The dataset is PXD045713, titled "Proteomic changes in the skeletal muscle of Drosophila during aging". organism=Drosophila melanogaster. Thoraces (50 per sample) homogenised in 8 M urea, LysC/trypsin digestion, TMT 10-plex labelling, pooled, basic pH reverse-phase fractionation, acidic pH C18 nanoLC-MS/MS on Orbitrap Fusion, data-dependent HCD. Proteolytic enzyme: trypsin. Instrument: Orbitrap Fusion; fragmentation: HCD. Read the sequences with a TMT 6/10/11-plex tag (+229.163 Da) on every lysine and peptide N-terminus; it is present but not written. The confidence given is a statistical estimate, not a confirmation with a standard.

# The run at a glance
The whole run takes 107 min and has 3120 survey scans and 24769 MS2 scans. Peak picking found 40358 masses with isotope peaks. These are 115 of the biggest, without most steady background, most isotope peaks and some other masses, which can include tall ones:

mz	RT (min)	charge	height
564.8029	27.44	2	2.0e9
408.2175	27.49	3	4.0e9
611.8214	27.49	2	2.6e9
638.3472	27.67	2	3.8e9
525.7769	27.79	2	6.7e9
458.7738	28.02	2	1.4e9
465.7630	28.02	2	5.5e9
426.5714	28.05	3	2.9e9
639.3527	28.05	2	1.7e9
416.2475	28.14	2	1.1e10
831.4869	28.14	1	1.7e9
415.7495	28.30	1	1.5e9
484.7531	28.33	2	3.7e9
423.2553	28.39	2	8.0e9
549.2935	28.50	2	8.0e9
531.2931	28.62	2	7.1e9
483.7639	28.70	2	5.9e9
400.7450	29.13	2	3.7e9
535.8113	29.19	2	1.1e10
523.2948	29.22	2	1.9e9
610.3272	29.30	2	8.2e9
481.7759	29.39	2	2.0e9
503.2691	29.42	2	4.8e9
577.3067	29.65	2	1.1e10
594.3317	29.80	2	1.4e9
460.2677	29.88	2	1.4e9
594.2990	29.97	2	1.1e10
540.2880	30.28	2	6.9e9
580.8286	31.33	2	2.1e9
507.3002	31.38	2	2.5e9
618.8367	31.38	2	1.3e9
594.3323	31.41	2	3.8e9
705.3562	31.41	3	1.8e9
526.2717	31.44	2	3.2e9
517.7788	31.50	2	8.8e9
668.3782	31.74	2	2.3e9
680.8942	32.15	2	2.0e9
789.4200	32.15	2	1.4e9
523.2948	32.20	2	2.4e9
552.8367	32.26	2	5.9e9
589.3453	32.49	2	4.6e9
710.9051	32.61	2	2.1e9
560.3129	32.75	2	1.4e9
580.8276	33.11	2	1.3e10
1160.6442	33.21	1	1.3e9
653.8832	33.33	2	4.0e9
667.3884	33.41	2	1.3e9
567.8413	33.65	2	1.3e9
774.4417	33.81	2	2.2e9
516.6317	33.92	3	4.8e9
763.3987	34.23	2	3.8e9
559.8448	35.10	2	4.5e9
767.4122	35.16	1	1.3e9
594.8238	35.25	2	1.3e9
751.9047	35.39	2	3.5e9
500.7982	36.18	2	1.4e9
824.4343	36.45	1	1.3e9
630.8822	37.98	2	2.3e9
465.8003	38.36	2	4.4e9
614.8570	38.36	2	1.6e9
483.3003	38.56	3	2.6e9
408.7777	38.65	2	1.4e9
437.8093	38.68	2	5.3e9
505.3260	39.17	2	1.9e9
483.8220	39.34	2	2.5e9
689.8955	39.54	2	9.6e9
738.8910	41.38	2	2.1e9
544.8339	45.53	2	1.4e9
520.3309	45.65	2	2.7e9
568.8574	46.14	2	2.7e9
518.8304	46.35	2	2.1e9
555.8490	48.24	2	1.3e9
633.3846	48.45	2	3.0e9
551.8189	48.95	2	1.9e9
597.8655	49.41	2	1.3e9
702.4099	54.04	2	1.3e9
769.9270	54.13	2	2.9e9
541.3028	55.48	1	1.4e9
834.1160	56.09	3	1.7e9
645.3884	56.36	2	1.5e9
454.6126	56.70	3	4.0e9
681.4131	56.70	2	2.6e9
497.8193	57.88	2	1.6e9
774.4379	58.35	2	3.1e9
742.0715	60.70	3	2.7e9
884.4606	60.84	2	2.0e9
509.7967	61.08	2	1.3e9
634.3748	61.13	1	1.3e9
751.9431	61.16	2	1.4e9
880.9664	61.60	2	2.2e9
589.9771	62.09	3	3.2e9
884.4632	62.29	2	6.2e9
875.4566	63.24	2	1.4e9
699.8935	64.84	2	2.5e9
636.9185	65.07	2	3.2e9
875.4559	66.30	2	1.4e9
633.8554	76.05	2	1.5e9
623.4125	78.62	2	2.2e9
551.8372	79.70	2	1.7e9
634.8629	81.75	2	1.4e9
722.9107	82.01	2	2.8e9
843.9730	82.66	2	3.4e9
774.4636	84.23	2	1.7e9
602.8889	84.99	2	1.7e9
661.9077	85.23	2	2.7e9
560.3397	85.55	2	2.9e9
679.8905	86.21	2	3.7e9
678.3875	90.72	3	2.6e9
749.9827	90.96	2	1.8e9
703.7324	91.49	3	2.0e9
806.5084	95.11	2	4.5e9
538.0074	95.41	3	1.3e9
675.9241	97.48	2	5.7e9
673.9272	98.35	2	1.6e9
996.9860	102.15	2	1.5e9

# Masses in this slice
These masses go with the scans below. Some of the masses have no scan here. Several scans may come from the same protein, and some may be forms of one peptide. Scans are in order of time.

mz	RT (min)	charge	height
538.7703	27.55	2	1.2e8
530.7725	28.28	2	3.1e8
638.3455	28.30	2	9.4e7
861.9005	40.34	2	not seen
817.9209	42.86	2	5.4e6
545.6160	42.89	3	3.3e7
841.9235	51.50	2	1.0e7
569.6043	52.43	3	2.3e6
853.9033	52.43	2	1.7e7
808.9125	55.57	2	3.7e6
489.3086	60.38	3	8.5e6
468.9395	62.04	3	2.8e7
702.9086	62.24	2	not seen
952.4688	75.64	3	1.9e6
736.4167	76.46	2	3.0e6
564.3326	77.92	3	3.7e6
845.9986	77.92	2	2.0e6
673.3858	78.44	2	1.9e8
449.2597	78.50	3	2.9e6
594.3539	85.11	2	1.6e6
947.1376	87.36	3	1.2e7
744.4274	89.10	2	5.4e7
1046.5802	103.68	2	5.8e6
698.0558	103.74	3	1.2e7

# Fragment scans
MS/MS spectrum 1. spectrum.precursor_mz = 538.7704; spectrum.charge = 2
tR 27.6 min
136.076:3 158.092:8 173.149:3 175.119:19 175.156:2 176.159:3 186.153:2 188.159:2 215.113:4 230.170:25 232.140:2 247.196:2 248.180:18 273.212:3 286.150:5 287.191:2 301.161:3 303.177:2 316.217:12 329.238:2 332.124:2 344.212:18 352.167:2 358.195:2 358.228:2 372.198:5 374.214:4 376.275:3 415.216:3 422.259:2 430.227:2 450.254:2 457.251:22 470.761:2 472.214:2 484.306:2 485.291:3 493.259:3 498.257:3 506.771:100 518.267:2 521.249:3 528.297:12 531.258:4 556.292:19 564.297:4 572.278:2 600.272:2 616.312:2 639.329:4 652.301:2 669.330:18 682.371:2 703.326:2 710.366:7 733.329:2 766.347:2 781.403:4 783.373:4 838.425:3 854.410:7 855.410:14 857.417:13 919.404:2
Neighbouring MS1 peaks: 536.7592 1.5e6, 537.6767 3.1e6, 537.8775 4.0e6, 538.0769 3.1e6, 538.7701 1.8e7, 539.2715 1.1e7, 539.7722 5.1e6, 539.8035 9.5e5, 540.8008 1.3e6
Top candidate: NPDM[Oxidation]AAGR
How sure: 99%
Source protein: Eukaryotic translation initiation factor 2 subunit 2 (eIF2beta, P41375)
Peak assignments: 158.092: y1-17; 175.119: y1; 215.113: y2-17; 230.170: whole tag; 232.140: y2; 286.150: y3-17; 303.177: y3; 316.217: a1; 344.212: b1; 374.214: y4; 457.251: y5-64; 506.771: p-64^2; 521.249: y5; 528.297: a3; 556.292: b3; 572.278: y6-64; 639.329: b4-64; 669.330: y7-64; 703.326: b4; 710.366: b5-64; 733.329: y7; 781.403: b6-64; 838.425: b7-64

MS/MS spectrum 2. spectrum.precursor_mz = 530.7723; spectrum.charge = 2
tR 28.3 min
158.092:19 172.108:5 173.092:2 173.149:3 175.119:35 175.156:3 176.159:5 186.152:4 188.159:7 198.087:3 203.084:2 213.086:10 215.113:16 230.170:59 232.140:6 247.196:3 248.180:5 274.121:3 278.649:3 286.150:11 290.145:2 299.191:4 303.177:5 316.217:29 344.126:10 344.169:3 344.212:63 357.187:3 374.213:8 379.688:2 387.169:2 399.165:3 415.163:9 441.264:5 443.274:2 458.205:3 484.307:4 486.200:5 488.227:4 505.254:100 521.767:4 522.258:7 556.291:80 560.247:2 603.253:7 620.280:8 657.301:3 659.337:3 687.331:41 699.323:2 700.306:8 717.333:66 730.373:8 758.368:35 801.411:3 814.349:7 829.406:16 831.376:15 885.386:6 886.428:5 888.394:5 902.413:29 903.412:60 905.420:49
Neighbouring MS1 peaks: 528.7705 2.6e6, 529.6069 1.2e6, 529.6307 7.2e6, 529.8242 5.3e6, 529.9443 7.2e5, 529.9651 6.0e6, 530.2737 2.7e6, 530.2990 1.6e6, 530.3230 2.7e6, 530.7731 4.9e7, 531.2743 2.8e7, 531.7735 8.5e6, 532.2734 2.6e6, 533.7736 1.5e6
Against scan 1, the neutral mass is about 16.00 Da lighter. Shared peaks include scan 1's b1, b3, y1, y2, y3 and y4. Shifted by that mass: that scan's b4 to 687.331, y5 to 505.254, y7 to 717.333.
Top candidate: NPDMAAGR
How sure: 99%
Source protein: Eukaryotic translation initiation factor 2 subunit 2 (eIF2beta, P41375)
Peak assignments: 158.092: y1-17; 175.119: y1; 203.084: int. MA; 213.086: int. PD; 215.113: y2-17; 230.170: whole tag; 232.140: y2; 274.121: int. MAA; 286.150: y3-17; 303.177: y3; 316.217: a1; 344.126: int. PDM; 344.212: b1; 357.187: y4-17; 374.213: y4; 415.163: int. PDMA; 441.264: b2; 486.200: int. PDMAA; 488.227: y5-17; 505.254: y5; 521.767: p-18^2; 522.258: p-17^2; 556.291: b3; 603.253: y6-17; 620.280: y6; 659.337: a4; 687.331: b4; 699.323: y7-18; 700.306: y7-17; 717.333: y7; 730.373: a5; 758.368: b5; 801.411: a6; 829.406: b6; 886.428: b7

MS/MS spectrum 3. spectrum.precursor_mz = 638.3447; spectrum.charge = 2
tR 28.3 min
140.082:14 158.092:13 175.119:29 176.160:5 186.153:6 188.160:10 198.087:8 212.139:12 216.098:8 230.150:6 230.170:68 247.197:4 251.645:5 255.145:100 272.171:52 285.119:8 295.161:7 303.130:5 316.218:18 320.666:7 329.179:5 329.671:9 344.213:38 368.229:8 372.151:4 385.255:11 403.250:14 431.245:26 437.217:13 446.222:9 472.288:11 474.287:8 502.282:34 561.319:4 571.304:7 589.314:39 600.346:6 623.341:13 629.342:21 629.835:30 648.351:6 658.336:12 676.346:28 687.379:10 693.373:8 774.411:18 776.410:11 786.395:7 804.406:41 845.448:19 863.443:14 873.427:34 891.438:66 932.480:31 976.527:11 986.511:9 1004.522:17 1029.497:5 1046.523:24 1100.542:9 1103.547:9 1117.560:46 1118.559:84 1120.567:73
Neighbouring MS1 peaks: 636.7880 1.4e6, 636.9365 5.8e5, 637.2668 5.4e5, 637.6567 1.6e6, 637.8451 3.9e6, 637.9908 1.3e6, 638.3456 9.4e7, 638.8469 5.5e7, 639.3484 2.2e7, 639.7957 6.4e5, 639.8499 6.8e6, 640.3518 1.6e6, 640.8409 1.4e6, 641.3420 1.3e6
Top candidate: NSASSQSLPR
How sure: 99%
Source protein: 3',5'-cyclic-AMP phosphodiesterase, isoform F (dnc, Q8IRU4)
Peak assignments: 158.092: y1-17; 175.119: y1; 198.087: int. SQ-18; 216.098: int. SQ; 230.170: whole tag; 255.145: y2-17; 272.171: y2; 285.119: int. SSQ-18; 303.130: int. SSQ; 316.218: a1; 329.179: int. QSL; 344.213: b1; 368.229: y3-17; 385.255: y3; 403.250: a2; 431.245: b2; 472.288: y4; 474.287: a3; 502.282: b3; 561.319: a4; 571.304: b4-18; 589.314: b4; 600.346: y5; 629.342: p-18^2; 629.835: p-17^2; 648.351: a5; 658.336: b5-18; 676.346: b5; 687.379: y6; 774.411: y7; 776.410: a6; 786.395: b6-18; 804.406: b6; 845.448: y8; 863.443: a7; 873.427: b7-18; 891.438: b7; 932.480: y9; 976.527: a8; 986.511: b8-18; 1004.522: b8

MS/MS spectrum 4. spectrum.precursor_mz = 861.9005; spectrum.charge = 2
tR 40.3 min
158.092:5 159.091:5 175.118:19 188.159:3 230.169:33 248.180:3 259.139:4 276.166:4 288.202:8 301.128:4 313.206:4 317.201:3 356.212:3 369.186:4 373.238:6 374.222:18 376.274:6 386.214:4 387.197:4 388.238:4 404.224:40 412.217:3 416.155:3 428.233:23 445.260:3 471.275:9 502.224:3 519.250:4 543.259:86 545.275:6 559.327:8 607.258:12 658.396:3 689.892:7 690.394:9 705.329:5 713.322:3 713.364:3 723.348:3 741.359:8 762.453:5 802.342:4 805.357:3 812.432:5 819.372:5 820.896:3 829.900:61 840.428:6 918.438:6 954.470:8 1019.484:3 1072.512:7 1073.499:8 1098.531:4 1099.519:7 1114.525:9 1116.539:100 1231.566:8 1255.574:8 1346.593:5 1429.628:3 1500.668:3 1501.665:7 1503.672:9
Top candidate: M[Oxidation]DDPTVNWDQTR
How sure: 99%
Source protein: Elongation factor 1 alpha-like factor (eRF3, P91944)
Peak assignments: 158.092: y1-17; 159.091: W immonium; 175.118: y1; 230.169: whole tag; 259.139: y2-17; 276.166: y2; 386.214: y3-18; 387.197: y3-17; 404.224: y3; 412.217: int. PTVN; 416.155: int. NWD; 428.233: b2-64; 502.224: y4-17; 519.250: y4; 543.259: b3-64; 607.258: b3; 705.329: y5; 713.322: int. PTVNWD; 741.359: b5-64; 802.342: y6-17; 805.357: b5; 819.372: y6; 829.900: p-64^2; 840.428: b6-64; 918.438: y7; 954.470: b7-64; 1019.484: y8; 1098.531: y9-18; 1099.519: y9-17; 1116.539: y9; 1231.566: y10; 1255.574: b9-64; 1346.593: y11; 1429.628: b10-18

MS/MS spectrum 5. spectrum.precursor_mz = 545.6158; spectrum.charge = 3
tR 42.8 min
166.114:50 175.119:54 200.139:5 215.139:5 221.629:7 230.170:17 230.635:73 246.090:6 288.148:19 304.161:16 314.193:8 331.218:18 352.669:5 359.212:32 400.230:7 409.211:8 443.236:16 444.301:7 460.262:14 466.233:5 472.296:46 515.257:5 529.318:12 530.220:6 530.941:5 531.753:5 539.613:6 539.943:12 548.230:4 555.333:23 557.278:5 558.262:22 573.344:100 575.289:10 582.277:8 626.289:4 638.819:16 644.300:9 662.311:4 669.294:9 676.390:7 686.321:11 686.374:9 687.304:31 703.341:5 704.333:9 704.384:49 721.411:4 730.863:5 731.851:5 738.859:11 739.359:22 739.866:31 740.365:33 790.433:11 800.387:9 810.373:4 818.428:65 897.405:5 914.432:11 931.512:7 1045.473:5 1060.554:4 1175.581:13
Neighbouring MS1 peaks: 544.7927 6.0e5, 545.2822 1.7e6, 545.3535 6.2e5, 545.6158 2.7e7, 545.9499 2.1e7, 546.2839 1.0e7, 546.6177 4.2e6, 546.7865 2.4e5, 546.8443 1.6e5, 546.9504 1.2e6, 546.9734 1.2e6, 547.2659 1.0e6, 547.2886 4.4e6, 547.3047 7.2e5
Top candidate: ELTMNIEDERR
How sure: 99%
Source protein: Myosin heavy chain, non-muscle (zip, Q99323)
Peak assignments: 166.114: y2^2; 175.119: y1; 215.139: int. LT; 221.629: y3-18^2; 230.170: whole tag; 230.635: y3^2; 246.090: int. MN; 288.148: y4^2; 314.193: y2-17; 331.218: y2; 352.669: y5^2; 359.212: b1; 409.211: y6^2; 443.236: y3-17; 444.301: a2; 460.262: y3; 466.233: y7^2; 472.296: b2; 530.220: int. EDER; 531.753: y8^2; 539.613: p-18^3; 539.943: p-17^3; 555.333: b3-18; 557.278: y4-18; 558.262: y4-17; 573.344: b3; 575.289: y4; 582.277: y9^2; 638.819: y10^2; 676.390: a4; 686.321: y5-18; 686.374: b4-18; 687.304: y5-17; 704.333: y5; 704.384: b4; 730.863: b10^2; 790.433: a5; 800.387: y6-17; 818.428: b5; 914.432: y7-17; 931.512: b6; 1045.473: y8-17; 1060.554: b7; 1175.581: b8

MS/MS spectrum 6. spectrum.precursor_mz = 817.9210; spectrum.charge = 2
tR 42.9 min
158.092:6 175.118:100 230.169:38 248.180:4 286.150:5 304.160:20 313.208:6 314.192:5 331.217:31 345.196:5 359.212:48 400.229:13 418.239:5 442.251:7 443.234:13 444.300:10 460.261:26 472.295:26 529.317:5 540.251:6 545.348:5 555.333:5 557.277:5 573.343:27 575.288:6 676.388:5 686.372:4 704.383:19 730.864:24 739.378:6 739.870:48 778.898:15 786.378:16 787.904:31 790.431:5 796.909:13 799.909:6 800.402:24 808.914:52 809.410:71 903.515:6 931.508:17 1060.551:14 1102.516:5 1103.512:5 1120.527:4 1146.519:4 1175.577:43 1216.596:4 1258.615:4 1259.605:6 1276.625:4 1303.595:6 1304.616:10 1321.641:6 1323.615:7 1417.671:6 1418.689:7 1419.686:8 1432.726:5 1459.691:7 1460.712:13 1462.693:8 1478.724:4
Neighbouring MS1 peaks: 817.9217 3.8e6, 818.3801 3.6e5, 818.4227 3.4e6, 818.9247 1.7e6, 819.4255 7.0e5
The same neutral mass as scan 5, in a different charge state and at about the same time. Recurring here: that scan's b6, b7, b8, b10^2, y1, y2, y3 and y4.
Top candidate: ELTMNIEDERR
How sure: 99%
Source protein: Myosin heavy chain, non-muscle (zip, Q99323)
Peak assignments: 158.092: y1-17; 175.118: y1; 230.169: whole tag; 286.150: int. ER; 313.208: y2-18; 314.192: y2-17; 331.217: y2; 359.212: b1; 442.251: y3-18; 443.234: y3-17; 444.300: a2; 460.261: y3; 472.295: b2; 545.348: a3; 555.333: b3-18; 557.277: y4-18; 573.343: b3; 575.288: y4; 676.388: a4; 686.372: b4-18; 704.383: b4; 730.864: b10^2; 808.914: p-18^2; 809.410: p-17^2; 903.515: a6; 931.508: b6; 1060.551: b7; 1146.519: y9-17; 1175.577: b8; 1258.615: y10-18; 1259.605: y10-17; 1276.625: y10; 1304.616: b9; 1432.726: a10; 1460.712: b10

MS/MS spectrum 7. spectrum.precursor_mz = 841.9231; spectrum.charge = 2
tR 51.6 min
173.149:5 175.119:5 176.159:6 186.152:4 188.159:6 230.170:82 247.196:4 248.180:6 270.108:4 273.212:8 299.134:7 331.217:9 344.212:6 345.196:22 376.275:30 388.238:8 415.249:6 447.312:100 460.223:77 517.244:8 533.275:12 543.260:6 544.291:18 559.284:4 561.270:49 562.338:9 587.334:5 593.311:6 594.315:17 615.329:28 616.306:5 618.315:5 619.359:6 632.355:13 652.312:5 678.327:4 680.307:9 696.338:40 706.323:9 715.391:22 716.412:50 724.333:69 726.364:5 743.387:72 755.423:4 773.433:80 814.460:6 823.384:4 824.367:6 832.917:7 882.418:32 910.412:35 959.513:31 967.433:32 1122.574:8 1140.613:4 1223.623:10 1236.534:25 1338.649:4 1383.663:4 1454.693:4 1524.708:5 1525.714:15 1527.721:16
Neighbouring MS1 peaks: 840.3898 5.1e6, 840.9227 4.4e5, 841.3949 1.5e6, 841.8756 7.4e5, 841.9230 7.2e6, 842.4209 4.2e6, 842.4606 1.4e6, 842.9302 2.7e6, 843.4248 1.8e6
Top candidate: DDTYWGPGDAK
How sure: 99%
Source protein: Epoxide hydrolase (Jheh3, A0A023SGM0)
Peak assignments: 230.170: whole tag; 270.108: int. PGD; 345.196: b1; 376.275: y1; 447.312: y2; 460.223: b2; 533.275: a3; 543.260: b3-18; 561.270: b3; 562.338: y3; 619.359: y4; 696.338: a4; 706.323: b4-18; 716.412: y5; 724.333: b4; 755.423: y6-18; 773.433: y6; 832.917: p-18^2; 882.418: a5; 910.412: b5; 959.513: y7; 967.433: b6; 1122.574: y8; 1223.623: y9; 1236.534: b9; 1338.649: y10

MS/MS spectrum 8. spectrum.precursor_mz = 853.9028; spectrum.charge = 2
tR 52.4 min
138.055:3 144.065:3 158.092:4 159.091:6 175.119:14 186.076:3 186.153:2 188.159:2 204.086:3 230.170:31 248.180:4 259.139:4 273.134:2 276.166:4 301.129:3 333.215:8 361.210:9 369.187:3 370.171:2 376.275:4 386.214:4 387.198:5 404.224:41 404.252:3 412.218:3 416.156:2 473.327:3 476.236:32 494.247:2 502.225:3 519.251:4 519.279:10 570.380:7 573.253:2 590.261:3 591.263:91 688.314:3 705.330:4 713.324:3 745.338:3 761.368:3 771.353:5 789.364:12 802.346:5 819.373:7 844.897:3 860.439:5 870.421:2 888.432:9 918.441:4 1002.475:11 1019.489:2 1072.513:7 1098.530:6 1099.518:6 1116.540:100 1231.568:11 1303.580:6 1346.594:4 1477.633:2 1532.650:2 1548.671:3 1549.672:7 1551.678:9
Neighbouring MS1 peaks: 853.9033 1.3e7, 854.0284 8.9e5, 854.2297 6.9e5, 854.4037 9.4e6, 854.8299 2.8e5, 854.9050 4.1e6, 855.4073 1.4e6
Relative to scan 4, the neutral mass is about 16.00 Da lighter. Shared peaks include scan 4's y4, y5, y6, y7, y8, y9, y10 and y11. Shifted by that mass: scan 4's b3 to 591.263, b5 to 789.364.
Top candidate: MDDPTVNWDQTR
How sure: 99%
Source protein: Elongation factor 1 alpha-like factor (eRF3, P91944)
Peak assignments: 158.092: y1-17; 159.091: W immonium; 175.119: y1; 230.170: whole tag; 259.139: y2-17; 273.134: int. NW-28; 276.166: y2; 301.129: int. NW; 333.215: a1; 361.210: b1; 386.214: y3-18; 387.198: y3-17; 404.224: y3; 412.218: int. PTVN; 416.156: int. NWD; 476.236: b2; 502.225: y4-17; 519.251: y4; 573.253: b3-18; 591.263: b3; 688.314: b4; 705.330: y5; 713.324: int. PTVNWD; 761.368: a5; 771.353: b5-18; 789.364: b5; 802.346: y6-17; 819.373: y6; 844.897: p-18^2; 860.439: a6; 870.421: b6-18; 888.432: b6; 918.441: y7; 1002.475: b7; 1019.489: y8; 1098.530: y9-18; 1099.518: y9-17; 1116.540: y9; 1231.568: y10; 1303.580: b9; 1346.594: y11

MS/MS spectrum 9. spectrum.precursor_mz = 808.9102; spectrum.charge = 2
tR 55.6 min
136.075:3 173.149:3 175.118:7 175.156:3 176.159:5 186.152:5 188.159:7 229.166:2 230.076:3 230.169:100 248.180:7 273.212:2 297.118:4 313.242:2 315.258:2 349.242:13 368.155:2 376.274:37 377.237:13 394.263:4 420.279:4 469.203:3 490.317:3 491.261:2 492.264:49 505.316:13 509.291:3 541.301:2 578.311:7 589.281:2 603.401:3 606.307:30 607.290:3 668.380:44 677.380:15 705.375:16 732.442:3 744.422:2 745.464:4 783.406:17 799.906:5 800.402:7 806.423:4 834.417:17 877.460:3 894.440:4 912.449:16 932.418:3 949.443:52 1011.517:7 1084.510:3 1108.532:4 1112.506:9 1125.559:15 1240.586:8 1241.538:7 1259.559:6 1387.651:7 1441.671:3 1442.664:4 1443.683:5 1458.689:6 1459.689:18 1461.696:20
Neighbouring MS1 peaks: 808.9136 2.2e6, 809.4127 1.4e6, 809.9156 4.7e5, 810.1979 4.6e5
Top candidate: FDNVEDYEK
How sure: 99%
Source protein: Multifunctional protein r (r, P05990)
Peak assignments: 136.075: Y immonium; 230.076: int. DN; 230.169: whole tag; 349.242: a1; 376.274: y1; 377.237: b1; 492.264: b2; 505.316: y2; 578.311: a3; 589.281: b3-17; 606.307: b3; 668.380: y3; 677.380: a4; 705.375: b4; 783.406: y4; 799.906: p-18^2; 800.402: p-17^2; 806.423: a5; 834.417: b5; 894.440: y5-18; 912.449: y5; 932.418: b6-17; 949.443: b6; 1011.517: y6; 1084.510: a7; 1108.532: y7-17; 1112.506: b7; 1125.559: y7; 1240.586: y8; 1241.538: b8

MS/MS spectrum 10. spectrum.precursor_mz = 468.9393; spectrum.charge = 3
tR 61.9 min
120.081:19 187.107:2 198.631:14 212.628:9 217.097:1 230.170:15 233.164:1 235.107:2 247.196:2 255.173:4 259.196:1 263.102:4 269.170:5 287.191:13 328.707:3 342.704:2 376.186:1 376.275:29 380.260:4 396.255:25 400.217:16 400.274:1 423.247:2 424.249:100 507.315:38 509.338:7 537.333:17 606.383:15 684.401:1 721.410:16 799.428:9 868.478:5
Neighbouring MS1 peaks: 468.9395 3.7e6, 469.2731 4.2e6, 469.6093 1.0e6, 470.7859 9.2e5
Top candidate: GHIFDVMK
How sure: 99%
Source protein: Malic enzyme (Men-b, E1JIZ4)
Peak assignments: 120.081: F immonium; 212.628: b2^2; 230.170: whole tag; 235.107: int. FD-28; 259.196: a1; 263.102: int. FD; 269.170: b3^2; 287.191: b1; 342.704: b4^2; 376.186: int. IFD; 376.275: y1; 396.255: a2; 400.217: b5^2; 424.249: b2; 507.315: y2; 509.338: a3; 537.333: b3; 606.383: y3; 684.401: b4; 721.410: y4; 799.428: b5; 868.478: y5

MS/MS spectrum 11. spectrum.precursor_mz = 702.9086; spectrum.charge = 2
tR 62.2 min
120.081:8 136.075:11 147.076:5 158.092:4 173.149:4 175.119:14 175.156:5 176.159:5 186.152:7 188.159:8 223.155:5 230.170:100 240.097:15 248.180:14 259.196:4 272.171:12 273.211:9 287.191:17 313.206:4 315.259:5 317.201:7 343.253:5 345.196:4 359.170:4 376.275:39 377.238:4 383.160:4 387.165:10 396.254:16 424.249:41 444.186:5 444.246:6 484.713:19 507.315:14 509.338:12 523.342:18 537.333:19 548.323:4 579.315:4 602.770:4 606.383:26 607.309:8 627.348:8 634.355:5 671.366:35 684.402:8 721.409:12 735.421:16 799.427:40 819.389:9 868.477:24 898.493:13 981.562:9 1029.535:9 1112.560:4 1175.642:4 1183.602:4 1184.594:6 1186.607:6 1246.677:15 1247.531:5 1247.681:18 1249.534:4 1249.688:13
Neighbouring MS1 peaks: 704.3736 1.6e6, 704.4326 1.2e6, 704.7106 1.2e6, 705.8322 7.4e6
The same neutral mass as scan 10, in a different charge state and at about the same time. The peaks in common include scan 10's b3, b4, b5, y1, y2, y3, y4 and y5.
Top candidate: GHIFDVMK
How sure: 99%
Source protein: Malic enzyme (Men-b, E1JIZ4)
Peak assignments: 120.081: F immonium; 230.170: whole tag; 259.196: a1; 287.191: b1; 376.275: y1; 396.254: a2; 424.249: b2; 507.315: y2; 509.338: a3; 537.333: b3; 606.383: y3; 684.402: b4; 721.409: y4; 799.427: b5; 868.477: y5; 898.493: b6; 981.562: y6; 1029.535: b7

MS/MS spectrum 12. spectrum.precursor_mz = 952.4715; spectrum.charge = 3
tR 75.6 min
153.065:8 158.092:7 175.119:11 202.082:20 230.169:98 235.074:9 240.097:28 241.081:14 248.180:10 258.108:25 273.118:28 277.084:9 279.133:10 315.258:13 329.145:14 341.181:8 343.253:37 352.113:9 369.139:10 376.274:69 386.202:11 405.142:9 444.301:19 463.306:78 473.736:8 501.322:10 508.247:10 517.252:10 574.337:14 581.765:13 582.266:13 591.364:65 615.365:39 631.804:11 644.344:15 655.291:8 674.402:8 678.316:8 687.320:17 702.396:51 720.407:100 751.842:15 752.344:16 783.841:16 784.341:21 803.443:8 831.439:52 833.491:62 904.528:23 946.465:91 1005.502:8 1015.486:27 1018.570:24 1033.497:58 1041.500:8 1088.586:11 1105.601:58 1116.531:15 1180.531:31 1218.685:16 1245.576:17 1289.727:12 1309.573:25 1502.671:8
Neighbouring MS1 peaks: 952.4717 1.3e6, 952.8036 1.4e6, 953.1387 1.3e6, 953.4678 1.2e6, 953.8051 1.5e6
Top candidate: LTGNSEDSM[Oxidation]EQEAISNAIEQSK
How sure: 99%
Source protein: AT13091p (rngo, Q9VXF9)
Peak assignments: 202.082: int. NS; 230.169: whole tag; 235.074: int. SM[Oxidation]; 240.097: int. EQ-18; 258.108: int. EQ; 273.118: int. TGN; 277.084: int. M[Oxidation]E; 315.258: a1; 329.145: int. QEA; 343.253: b1; 376.274: y1; 386.202: int. AISN; 405.142: int. M[Oxidation]EQ; 444.301: b2; 463.306: y2; 501.322: b3; 574.337: y3-17; 591.364: y3; 615.365: b4; 674.402: a5; 702.396: b5; 720.407: y4; 803.443: a6; 831.439: b6; 833.491: y5; 904.528: y6; 946.465: b7; 1005.502: a8; 1015.486: b8-18; 1018.570: y7; 1033.497: b8; 1105.601: y8; 1116.531: b9-64; 1180.531: b9; 1218.685: y9; 1245.576: b10-64; 1289.727: y10; 1309.573: b10; 1502.671: b12-64

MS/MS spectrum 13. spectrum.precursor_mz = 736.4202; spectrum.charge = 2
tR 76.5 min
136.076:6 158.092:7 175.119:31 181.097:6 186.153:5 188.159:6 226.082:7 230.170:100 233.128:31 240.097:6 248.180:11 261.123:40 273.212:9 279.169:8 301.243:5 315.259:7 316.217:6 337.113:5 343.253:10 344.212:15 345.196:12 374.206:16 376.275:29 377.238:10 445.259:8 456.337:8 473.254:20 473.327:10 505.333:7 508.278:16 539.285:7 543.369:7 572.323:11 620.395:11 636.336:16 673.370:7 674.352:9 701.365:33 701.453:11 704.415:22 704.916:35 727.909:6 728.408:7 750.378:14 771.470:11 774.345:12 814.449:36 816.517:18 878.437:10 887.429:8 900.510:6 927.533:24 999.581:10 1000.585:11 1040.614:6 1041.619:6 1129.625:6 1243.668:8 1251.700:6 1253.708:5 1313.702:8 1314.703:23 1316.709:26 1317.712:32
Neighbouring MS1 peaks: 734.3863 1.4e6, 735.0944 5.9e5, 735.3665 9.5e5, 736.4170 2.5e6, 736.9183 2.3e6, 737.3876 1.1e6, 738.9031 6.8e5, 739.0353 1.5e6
Top candidate: NEVELLIQER
How sure: 99%
Source protein: GH12965p (Dmel\CG11127, Q7JRM5)
Peak assignments: 158.092: y1-17; 175.119: y1; 230.170: whole tag; 316.217: a1; 344.212: b1; 377.238: y6-18^2; 445.259: a2; 473.254: b2; 572.323: b3; 673.370: a4; 701.365: b4; 727.909: p-17^2; 728.408: p-17^2 isotope; 771.470: y6; 814.449: b5; 900.510: y7; 927.533: b6; 999.581: y8; 1000.585: y8 isotope; 1040.614: b7; 1041.619: b7 isotope

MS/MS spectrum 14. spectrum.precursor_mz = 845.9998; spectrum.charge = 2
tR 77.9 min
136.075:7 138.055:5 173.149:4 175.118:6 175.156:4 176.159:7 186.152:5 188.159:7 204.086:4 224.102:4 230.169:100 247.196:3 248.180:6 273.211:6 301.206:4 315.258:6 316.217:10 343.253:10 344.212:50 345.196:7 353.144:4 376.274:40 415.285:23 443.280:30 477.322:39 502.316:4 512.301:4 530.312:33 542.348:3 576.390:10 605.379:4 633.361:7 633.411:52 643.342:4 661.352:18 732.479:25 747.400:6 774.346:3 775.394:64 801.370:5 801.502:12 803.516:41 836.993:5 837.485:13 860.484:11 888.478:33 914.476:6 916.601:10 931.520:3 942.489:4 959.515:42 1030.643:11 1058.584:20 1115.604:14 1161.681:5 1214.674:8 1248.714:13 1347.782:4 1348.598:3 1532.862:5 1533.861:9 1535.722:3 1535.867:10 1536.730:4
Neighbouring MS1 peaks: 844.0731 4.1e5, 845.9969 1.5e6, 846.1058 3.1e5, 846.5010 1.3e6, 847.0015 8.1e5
Top candidate: NVSMNIAVGVTK
How sure: 99%
Source protein: Malic enzyme (Men-b, E1JIZ4)
Peak assignments: 230.169: whole tag; 316.217: a1; 344.212: b1; 376.274: y1; 415.285: a2; 443.280: b2; 477.322: y2; 502.316: a3; 512.301: b3-18; 530.312: b3; 576.390: y3; 633.361: a4; 633.411: y4; 643.342: b4-18; 661.352: b4; 732.479: y5; 747.400: a5; 775.394: b5; 803.516: y6; 836.993: p-18^2; 837.485: p-17^2; 860.484: a6; 888.478: b6; 916.601: y7; 931.520: a7; 942.489: b7-17; 959.515: b7; 1030.643: y8; 1058.584: b8; 1115.604: b9; 1161.681: y9; 1214.674: b10; 1248.714: y10; 1347.782: y11

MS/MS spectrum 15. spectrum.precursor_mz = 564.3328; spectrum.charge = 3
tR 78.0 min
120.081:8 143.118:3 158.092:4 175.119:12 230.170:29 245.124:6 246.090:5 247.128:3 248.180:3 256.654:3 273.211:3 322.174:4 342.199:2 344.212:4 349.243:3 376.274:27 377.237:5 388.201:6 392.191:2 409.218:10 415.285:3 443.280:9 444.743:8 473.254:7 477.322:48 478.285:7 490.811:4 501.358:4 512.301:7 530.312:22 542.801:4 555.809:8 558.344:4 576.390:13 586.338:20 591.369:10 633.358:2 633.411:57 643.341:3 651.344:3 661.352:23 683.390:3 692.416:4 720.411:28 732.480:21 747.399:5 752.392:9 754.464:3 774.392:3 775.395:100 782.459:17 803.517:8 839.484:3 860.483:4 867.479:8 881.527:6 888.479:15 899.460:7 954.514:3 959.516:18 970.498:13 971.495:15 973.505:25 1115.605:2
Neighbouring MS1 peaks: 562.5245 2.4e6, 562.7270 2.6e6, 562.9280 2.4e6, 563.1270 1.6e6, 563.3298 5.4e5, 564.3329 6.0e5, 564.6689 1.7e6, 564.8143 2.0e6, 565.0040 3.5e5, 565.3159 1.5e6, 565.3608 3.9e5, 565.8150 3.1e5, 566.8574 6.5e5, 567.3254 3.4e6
The same neutral mass as scan 14, in a different charge state and at about the same time. The peaks in common include scan 14's b7, b9, y1, y2, y3, y4, y5 and y6.
Top candidate: NVSMNIAVGVTK
How sure: 99%
Source protein: Malic enzyme (Men-b, E1JIZ4)
Peak assignments: 230.170: whole tag; 246.090: int. MN; 344.212: b1; 376.274: y1; 415.285: a2; 443.280: b2; 477.322: y2; 512.301: b3-18; 530.312: b3; 576.390: y3; 633.358: a4; 633.411: y4; 643.341: b4-18; 661.352: b4; 732.480: y5; 747.399: a5; 775.395: b5; 803.517: y6; 860.483: a6; 888.479: b6; 959.516: b7; 1115.605: b9

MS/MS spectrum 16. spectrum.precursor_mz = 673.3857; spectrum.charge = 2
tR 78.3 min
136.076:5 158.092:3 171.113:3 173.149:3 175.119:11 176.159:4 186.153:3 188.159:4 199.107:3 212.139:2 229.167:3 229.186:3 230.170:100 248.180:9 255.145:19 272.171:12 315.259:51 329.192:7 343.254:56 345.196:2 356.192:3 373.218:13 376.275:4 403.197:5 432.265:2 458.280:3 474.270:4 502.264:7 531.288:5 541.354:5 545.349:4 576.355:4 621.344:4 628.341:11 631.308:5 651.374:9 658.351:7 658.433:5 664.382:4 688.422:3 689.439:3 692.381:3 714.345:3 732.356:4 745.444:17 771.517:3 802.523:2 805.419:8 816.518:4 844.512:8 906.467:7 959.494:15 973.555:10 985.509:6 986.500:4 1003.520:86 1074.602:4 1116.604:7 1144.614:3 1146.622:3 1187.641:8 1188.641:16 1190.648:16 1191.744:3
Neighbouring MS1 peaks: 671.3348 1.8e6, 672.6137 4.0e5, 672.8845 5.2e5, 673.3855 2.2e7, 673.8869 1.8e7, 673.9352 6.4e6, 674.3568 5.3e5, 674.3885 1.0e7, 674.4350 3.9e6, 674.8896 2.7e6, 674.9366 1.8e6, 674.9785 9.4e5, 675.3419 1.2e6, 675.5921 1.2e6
Top candidate: LPTFGVETPR
How sure: 99%
Source protein: 3',5'-cyclic-AMP phosphodiesterase, isoform F (dnc, Q8IRU4)
Peak assignments: 158.092: y1-17; 171.113: int. PT-28; 175.119: y1; 199.107: int. PT; 230.170: whole tag; 255.145: y2-17; 272.171: y2; 315.259: a1; 343.254: b1; 356.192: y3-17; 373.218: y3; 403.197: int. PTFG; 502.264: y4; 541.354: b3; 631.308: int. PTFGVE; 658.351: y6; 664.382: p-18^2; 688.422: b4; 745.444: b5; 805.419: y7; 816.518: a6; 844.512: b6; 906.467: y8; 973.555: b7; 985.509: y9-18; 986.500: y9-17; 1003.520: y9; 1074.602: b8

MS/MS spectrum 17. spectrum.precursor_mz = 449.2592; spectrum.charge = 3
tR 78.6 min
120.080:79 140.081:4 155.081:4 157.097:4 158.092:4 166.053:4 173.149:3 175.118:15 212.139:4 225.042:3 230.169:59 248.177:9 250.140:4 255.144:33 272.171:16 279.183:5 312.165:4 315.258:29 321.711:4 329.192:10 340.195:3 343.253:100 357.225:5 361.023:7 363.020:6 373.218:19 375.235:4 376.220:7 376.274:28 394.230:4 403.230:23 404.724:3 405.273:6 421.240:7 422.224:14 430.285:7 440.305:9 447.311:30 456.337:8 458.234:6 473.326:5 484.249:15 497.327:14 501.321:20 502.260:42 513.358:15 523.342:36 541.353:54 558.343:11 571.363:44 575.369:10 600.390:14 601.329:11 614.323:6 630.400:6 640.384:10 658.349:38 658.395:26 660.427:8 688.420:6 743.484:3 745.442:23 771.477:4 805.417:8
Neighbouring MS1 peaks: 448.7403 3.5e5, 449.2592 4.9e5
The same neutral mass as scan 16, in a different charge state and at about the same time. Shared peaks include that scan's b4, b5, y1, y2, y3, y4, y6 and y7.
Top candidate: LPTFGVETPR
How sure: 99%
Source protein: 3',5'-cyclic-AMP phosphodiesterase, isoform F (dnc, Q8IRU4)
Peak assignments: 120.080: F immonium; 157.097: int. GV; 158.092: y1-17; 175.118: y1; 230.169: whole tag; 255.144: y2-17; 272.171: y2; 315.258: a1; 343.253: b1; 373.218: y3; 440.305: b2; 484.249: y4-18; 502.260: y4; 513.358: a3; 523.342: b3-18; 541.353: b3; 601.329: y5; 658.349: y6; 660.427: a4; 688.420: b4; 745.442: b5; 805.417: y7

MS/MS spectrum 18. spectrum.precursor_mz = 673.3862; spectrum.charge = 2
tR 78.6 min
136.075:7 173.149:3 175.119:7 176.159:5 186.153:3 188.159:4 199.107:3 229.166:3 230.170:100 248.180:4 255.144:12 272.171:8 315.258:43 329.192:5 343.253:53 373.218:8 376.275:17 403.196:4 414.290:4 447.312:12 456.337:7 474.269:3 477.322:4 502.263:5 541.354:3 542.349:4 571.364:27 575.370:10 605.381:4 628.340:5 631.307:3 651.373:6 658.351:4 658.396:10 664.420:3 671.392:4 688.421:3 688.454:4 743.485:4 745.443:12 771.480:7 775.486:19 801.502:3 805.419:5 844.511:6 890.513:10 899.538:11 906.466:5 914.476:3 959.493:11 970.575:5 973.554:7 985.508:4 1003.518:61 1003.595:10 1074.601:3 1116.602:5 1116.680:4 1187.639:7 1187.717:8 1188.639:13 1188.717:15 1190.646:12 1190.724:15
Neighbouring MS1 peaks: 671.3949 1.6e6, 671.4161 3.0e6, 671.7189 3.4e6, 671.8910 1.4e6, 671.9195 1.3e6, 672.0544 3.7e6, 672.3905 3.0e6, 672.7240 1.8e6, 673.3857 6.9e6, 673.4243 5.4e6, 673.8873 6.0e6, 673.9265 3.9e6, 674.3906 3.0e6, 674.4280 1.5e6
The same precursor as scan 16 and at about the same time. Recurring here: that scan's y1, y2, y3, y4, y6, y7, y8 and y9.
Top candidate: LPTFGVETPR
How sure: 99%
Source protein: 3',5'-cyclic-AMP phosphodiesterase, isoform F (dnc, Q8IRU4)
Peak assignments: 175.119: y1; 230.170: whole tag; 255.144: y2-17; 272.171: y2; 315.258: a1; 343.253: b1; 373.218: y3; 403.196: int. PTFG; 502.263: y4; 541.354: b3; 631.307: int. PTFGVE; 658.351: y6; 688.421: b4; 745.443: b5; 805.419: y7; 844.511: b6; 906.466: y8; 973.554: b7; 985.508: y9-18; 1003.518: y9; 1074.601: b8

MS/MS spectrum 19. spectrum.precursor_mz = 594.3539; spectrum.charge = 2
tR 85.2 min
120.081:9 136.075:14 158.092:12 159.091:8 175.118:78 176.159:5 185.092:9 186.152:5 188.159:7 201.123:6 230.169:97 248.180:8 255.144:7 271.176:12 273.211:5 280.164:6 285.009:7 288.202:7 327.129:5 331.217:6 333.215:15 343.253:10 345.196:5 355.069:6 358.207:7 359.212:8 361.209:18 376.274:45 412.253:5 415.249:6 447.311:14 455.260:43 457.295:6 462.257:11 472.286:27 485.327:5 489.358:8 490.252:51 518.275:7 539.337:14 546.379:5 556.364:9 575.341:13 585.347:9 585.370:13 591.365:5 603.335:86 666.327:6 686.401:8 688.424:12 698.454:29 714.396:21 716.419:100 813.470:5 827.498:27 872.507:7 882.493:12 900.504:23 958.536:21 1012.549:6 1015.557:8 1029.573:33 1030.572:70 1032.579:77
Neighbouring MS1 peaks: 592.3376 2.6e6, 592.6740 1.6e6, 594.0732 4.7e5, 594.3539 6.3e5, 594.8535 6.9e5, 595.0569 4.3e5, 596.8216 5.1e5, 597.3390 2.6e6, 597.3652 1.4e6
Top candidate: MELLPSIR
How sure: 99%
Source protein: Multifunctional protein r (r, P05990)
Peak assignments: 158.092: y1-17; 175.118: y1; 185.092: int. PS; 201.123: int. SI; 230.169: whole tag; 271.176: y2-17; 288.202: y2; 333.215: a1; 358.207: y3-17; 361.209: b1; 455.260: y4-17; 462.257: a2; 472.286: y4; 490.252: b2; 575.341: a3; 585.347: p-18^2; 585.370: y5; 603.335: b3; 688.424: a4; 698.454: y6; 716.419: b4; 813.470: b5; 827.498: y7; 872.507: a6; 882.493: b6-18; 900.504: b6

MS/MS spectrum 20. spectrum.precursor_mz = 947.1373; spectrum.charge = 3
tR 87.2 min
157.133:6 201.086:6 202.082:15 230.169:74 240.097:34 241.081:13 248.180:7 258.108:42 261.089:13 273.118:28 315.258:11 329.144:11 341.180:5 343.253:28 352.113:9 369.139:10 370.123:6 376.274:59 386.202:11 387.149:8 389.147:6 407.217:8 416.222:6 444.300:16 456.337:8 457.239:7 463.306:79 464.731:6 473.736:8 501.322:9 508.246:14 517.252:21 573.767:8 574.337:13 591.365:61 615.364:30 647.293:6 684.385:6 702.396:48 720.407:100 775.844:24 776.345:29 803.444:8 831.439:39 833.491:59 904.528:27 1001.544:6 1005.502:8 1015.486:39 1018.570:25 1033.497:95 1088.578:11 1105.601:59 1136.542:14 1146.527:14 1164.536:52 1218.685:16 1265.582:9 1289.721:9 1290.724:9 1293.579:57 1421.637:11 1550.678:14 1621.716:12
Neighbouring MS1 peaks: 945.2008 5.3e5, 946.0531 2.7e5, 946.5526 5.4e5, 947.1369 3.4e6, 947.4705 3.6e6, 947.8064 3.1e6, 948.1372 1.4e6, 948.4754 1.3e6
Against scan 12, the neutral mass is about 16.00 Da lighter. Shared peaks include scan 12's y3, y4, y5, y6, y7, y8, y9 and y10. Moved by the same mass: scan 12's b9 to 1164.536, b10 to 1293.579.
Top candidate: LTGNSEDSMEQEAISNAIEQSK
How sure: 99%
Source protein: AT13091p (rngo, Q9VXF9)
Peak assignments: 201.086: int. EA; 202.082: int. NS; 230.169: whole tag; 240.097: int. EQ-18; 258.108: int. EQ; 261.089: int. ME; 273.118: int. TGN; 315.258: a1; 329.144: int. QEA; 343.253: b1; 369.139: int. EQE-18; 376.274: y1; 386.202: int. AISN; 387.149: int. EQE; 389.147: int. MEQ; 444.300: b2; 463.306: y2; 501.322: b3; 574.337: y3-17; 591.365: y3; 615.364: b4; 684.385: b5-18; 702.396: b5; 720.407: y4; 803.444: a6; 831.439: b6; 833.491: y5; 904.528: y6; 1001.544: y7-17; 1005.502: a8; 1015.486: b8-18; 1018.570: y7; 1033.497: b8; 1088.578: y8-17; 1105.601: y8; 1136.542: a9; 1146.527: b9-18; 1164.536: b9; 1218.685: y9; 1265.582: a10; 1289.721: y10; 1290.724: y10 isotope; 1293.579: b10; 1421.637: b11; 1550.678: b12; 1621.716: b13

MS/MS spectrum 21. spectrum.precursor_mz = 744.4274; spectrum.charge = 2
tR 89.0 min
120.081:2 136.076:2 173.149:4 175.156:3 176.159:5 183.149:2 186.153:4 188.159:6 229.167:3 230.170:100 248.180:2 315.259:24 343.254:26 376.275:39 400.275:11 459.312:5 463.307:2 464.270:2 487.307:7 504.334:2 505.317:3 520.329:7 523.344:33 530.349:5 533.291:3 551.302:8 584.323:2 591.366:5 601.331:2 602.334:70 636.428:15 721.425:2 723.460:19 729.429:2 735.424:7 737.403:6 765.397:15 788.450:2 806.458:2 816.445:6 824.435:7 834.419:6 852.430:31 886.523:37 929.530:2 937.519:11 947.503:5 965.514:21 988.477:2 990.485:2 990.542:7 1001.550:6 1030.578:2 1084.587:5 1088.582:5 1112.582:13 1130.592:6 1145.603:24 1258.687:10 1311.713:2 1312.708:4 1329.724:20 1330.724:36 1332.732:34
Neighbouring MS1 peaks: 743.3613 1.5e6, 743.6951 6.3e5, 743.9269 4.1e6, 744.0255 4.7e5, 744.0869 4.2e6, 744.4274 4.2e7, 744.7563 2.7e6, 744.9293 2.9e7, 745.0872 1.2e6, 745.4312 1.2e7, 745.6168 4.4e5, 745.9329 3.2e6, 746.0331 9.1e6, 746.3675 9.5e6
Top candidate: LGSDYSLFK
How sure: 99%
Source protein: Eukaryotic translation initiation factor 4E1 (eIF4E1, P48598)
Peak assignments: 120.081: F immonium; 136.076: Y immonium; 230.170: whole tag; 315.259: a1; 343.254: b1; 376.275: y1; 400.275: b2; 459.312: a3; 487.307: b3; 523.344: y2; 584.323: b4-18; 602.334: b4; 636.428: y3; 723.460: y4; 735.424: p-18^2; 737.403: a5; 765.397: b5; 824.435: a6; 834.419: b6-18; 852.430: b6; 886.523: y5; 937.519: a7; 947.503: b7-18; 965.514: b7; 1001.550: y6; 1084.587: a8; 1088.582: y7; 1112.582: b8; 1145.603: y8

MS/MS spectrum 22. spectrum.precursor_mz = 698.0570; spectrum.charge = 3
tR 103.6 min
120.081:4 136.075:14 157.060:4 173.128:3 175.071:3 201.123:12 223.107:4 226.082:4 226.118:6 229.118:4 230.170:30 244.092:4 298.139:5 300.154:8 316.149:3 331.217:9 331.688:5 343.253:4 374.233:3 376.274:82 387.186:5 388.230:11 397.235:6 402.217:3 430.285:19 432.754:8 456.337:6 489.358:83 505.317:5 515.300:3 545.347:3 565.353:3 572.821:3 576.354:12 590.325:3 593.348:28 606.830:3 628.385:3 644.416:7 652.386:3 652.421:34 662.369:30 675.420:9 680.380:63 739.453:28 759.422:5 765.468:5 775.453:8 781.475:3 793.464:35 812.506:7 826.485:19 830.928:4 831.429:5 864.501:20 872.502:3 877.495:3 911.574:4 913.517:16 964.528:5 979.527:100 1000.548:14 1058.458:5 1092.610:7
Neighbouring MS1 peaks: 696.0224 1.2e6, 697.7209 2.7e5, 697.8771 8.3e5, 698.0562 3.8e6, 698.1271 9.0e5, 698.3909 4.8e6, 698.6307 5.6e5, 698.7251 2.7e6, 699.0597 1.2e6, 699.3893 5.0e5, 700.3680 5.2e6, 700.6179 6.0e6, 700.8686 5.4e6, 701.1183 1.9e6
Top candidate: TVYSLADLSSSSYLK
How sure: 99%
Source protein: Cuticular protein 72Ec (Cpr72Ec, Q9VV46)
Peak assignments: 136.075: Y immonium; 157.060: int. SS-18; 173.128: int. SL-28; 175.071: int. SS; 201.123: int. SL; 229.118: int. DL; 230.170: whole tag; 298.139: int. DLS-18; 300.154: int. LAD; 316.149: int. DLS; 331.217: b1; 376.274: y1; 387.186: int. SLAD; 430.285: b2; 489.358: y2; 565.353: a3; 593.348: b3; 652.386: a4; 652.421: y3; 662.369: b4-18; 680.380: b4; 739.453: y4; 765.468: a5; 775.453: b5-18; 793.464: b5; 826.485: y5; 864.501: b6; 913.517: y6; 979.527: b7; 1000.548: y7; 1092.610: b8

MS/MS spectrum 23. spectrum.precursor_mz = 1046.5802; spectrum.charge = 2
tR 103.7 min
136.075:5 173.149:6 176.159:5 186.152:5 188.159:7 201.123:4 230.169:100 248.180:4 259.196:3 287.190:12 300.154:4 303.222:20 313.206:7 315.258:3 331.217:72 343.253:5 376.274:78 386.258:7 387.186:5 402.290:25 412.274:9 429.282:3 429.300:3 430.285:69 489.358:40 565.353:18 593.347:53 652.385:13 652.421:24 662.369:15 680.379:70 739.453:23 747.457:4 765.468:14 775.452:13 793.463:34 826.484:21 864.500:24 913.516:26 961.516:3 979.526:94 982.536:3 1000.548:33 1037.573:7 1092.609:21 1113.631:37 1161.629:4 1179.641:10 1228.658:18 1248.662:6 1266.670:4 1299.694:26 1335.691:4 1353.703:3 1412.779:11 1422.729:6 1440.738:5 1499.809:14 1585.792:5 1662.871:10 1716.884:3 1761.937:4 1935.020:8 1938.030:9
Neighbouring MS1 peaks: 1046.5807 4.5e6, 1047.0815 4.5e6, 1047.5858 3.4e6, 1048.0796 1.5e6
Same neutral mass as scan 22, in a different charge state and at about the same time. The peaks in common include scan 22's b8, y1, y2, y3, y4, y5, y6 and y7.
Top candidate: TVYSLADLSSSSYLK
How sure: 99%
Source protein: Cuticular protein 72Ec (Cpr72Ec, Q9VV46)
Peak assignments: 136.075: Y immonium; 201.123: int. SL; 230.169: whole tag; 300.154: int. LAD; 303.222: a1; 331.217: b1; 376.274: y1; 387.186: int. SLAD; 402.290: a2; 412.274: b2-18; 430.285: b2; 489.358: y2; 565.353: a3; 593.347: b3; 652.385: a4; 652.421: y3; 662.369: b4-18; 680.379: b4; 739.453: y4; 765.468: a5; 775.452: b5-18; 793.463: b5; 826.484: y5; 864.500: b6; 913.516: y6; 961.516: b7-18; 979.526: b7; 982.536: y7-18; 1000.548: y7; 1037.573: p-18^2; 1092.609: b8; 1113.631: y8; 1161.629: b9-18; 1179.641: b9; 1228.658: y9; 1248.662: b10-18; 1266.670: b10; 1299.694: y10; 1335.691: b11-18; 1353.703: b11; 1412.779: y11; 1422.729: b12-18; 1440.738: b12; 1499.809: y12; 1585.792: b13-18; 1662.871: y13; 1716.884: b14; 1761.937: y14

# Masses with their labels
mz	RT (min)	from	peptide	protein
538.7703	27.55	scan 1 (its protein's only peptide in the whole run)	NPDM[Oxidation]AAGR	eIF2beta (rests on one peptide)
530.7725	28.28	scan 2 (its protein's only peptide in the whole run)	NPDMAAGR	eIF2beta (rests on one peptide)
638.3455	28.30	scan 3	NSASSQSLPR	dnc
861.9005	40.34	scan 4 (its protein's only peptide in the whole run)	M[Oxidation]DDPTVNWDQTR	eRF3 (rests on one peptide)
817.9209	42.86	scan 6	ELTMNIEDERR	zip
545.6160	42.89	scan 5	ELTMNIEDERR	zip
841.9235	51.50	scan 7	DDTYWGPGDAK	Jheh3
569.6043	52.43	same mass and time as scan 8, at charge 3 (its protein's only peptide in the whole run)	MDDPTVNWDQTR	eRF3 (rests on one peptide)
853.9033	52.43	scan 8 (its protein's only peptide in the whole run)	MDDPTVNWDQTR	eRF3 (rests on one peptide)
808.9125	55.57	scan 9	FDNVEDYEK	r
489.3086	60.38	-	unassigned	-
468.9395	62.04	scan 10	GHIFDVMK	Men-b
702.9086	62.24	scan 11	GHIFDVMK	Men-b
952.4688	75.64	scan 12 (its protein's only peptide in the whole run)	LTGNSEDSM[Oxidation]EQEAISNAIEQSK	rngo (rests on one peptide)
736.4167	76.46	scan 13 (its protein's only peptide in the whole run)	NEVELLIQER	GH12965p (Q7JRM5) (rests on one peptide)
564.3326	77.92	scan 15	NVSMNIAVGVTK	Men-b
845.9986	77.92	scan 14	NVSMNIAVGVTK	Men-b
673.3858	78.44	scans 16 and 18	LPTFGVETPR	dnc
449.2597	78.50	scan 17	LPTFGVETPR	dnc
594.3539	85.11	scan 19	MELLPSIR	r
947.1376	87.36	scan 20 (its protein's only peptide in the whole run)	LTGNSEDSMEQEAISNAIEQSK	rngo (rests on one peptide)
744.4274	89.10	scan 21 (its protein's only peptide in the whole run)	LGSDYSLFK	eIF4E1 (rests on one peptide)
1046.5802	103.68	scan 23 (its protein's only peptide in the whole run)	TVYSLADLSSSSYLK	Cpr72Ec (rests on one peptide)
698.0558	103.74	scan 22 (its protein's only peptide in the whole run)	TVYSLADLSSSSYLK	Cpr72Ec (rests on one peptide)

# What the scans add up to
- Scans 3, 16, 17 and 18: 2 peptides of 3',5'-cyclic-AMP phosphodiesterase, isoform F (dnc, Q8IRU4). These scans cover residues 5-14 and 243-252 of its 662 residues.
- Scans 9 and 19: 2 peptides of Multifunctional protein r (r, P05990). These scans cover residues 1340-1347 and 2147-2155 of its 2224 residues.
- Scans 10, 11, 14 and 15: 2 peptides of Malic enzyme (Men-b, E1JIZ4). These scans cover residues 169-176 and 547-558 of its 624 residues.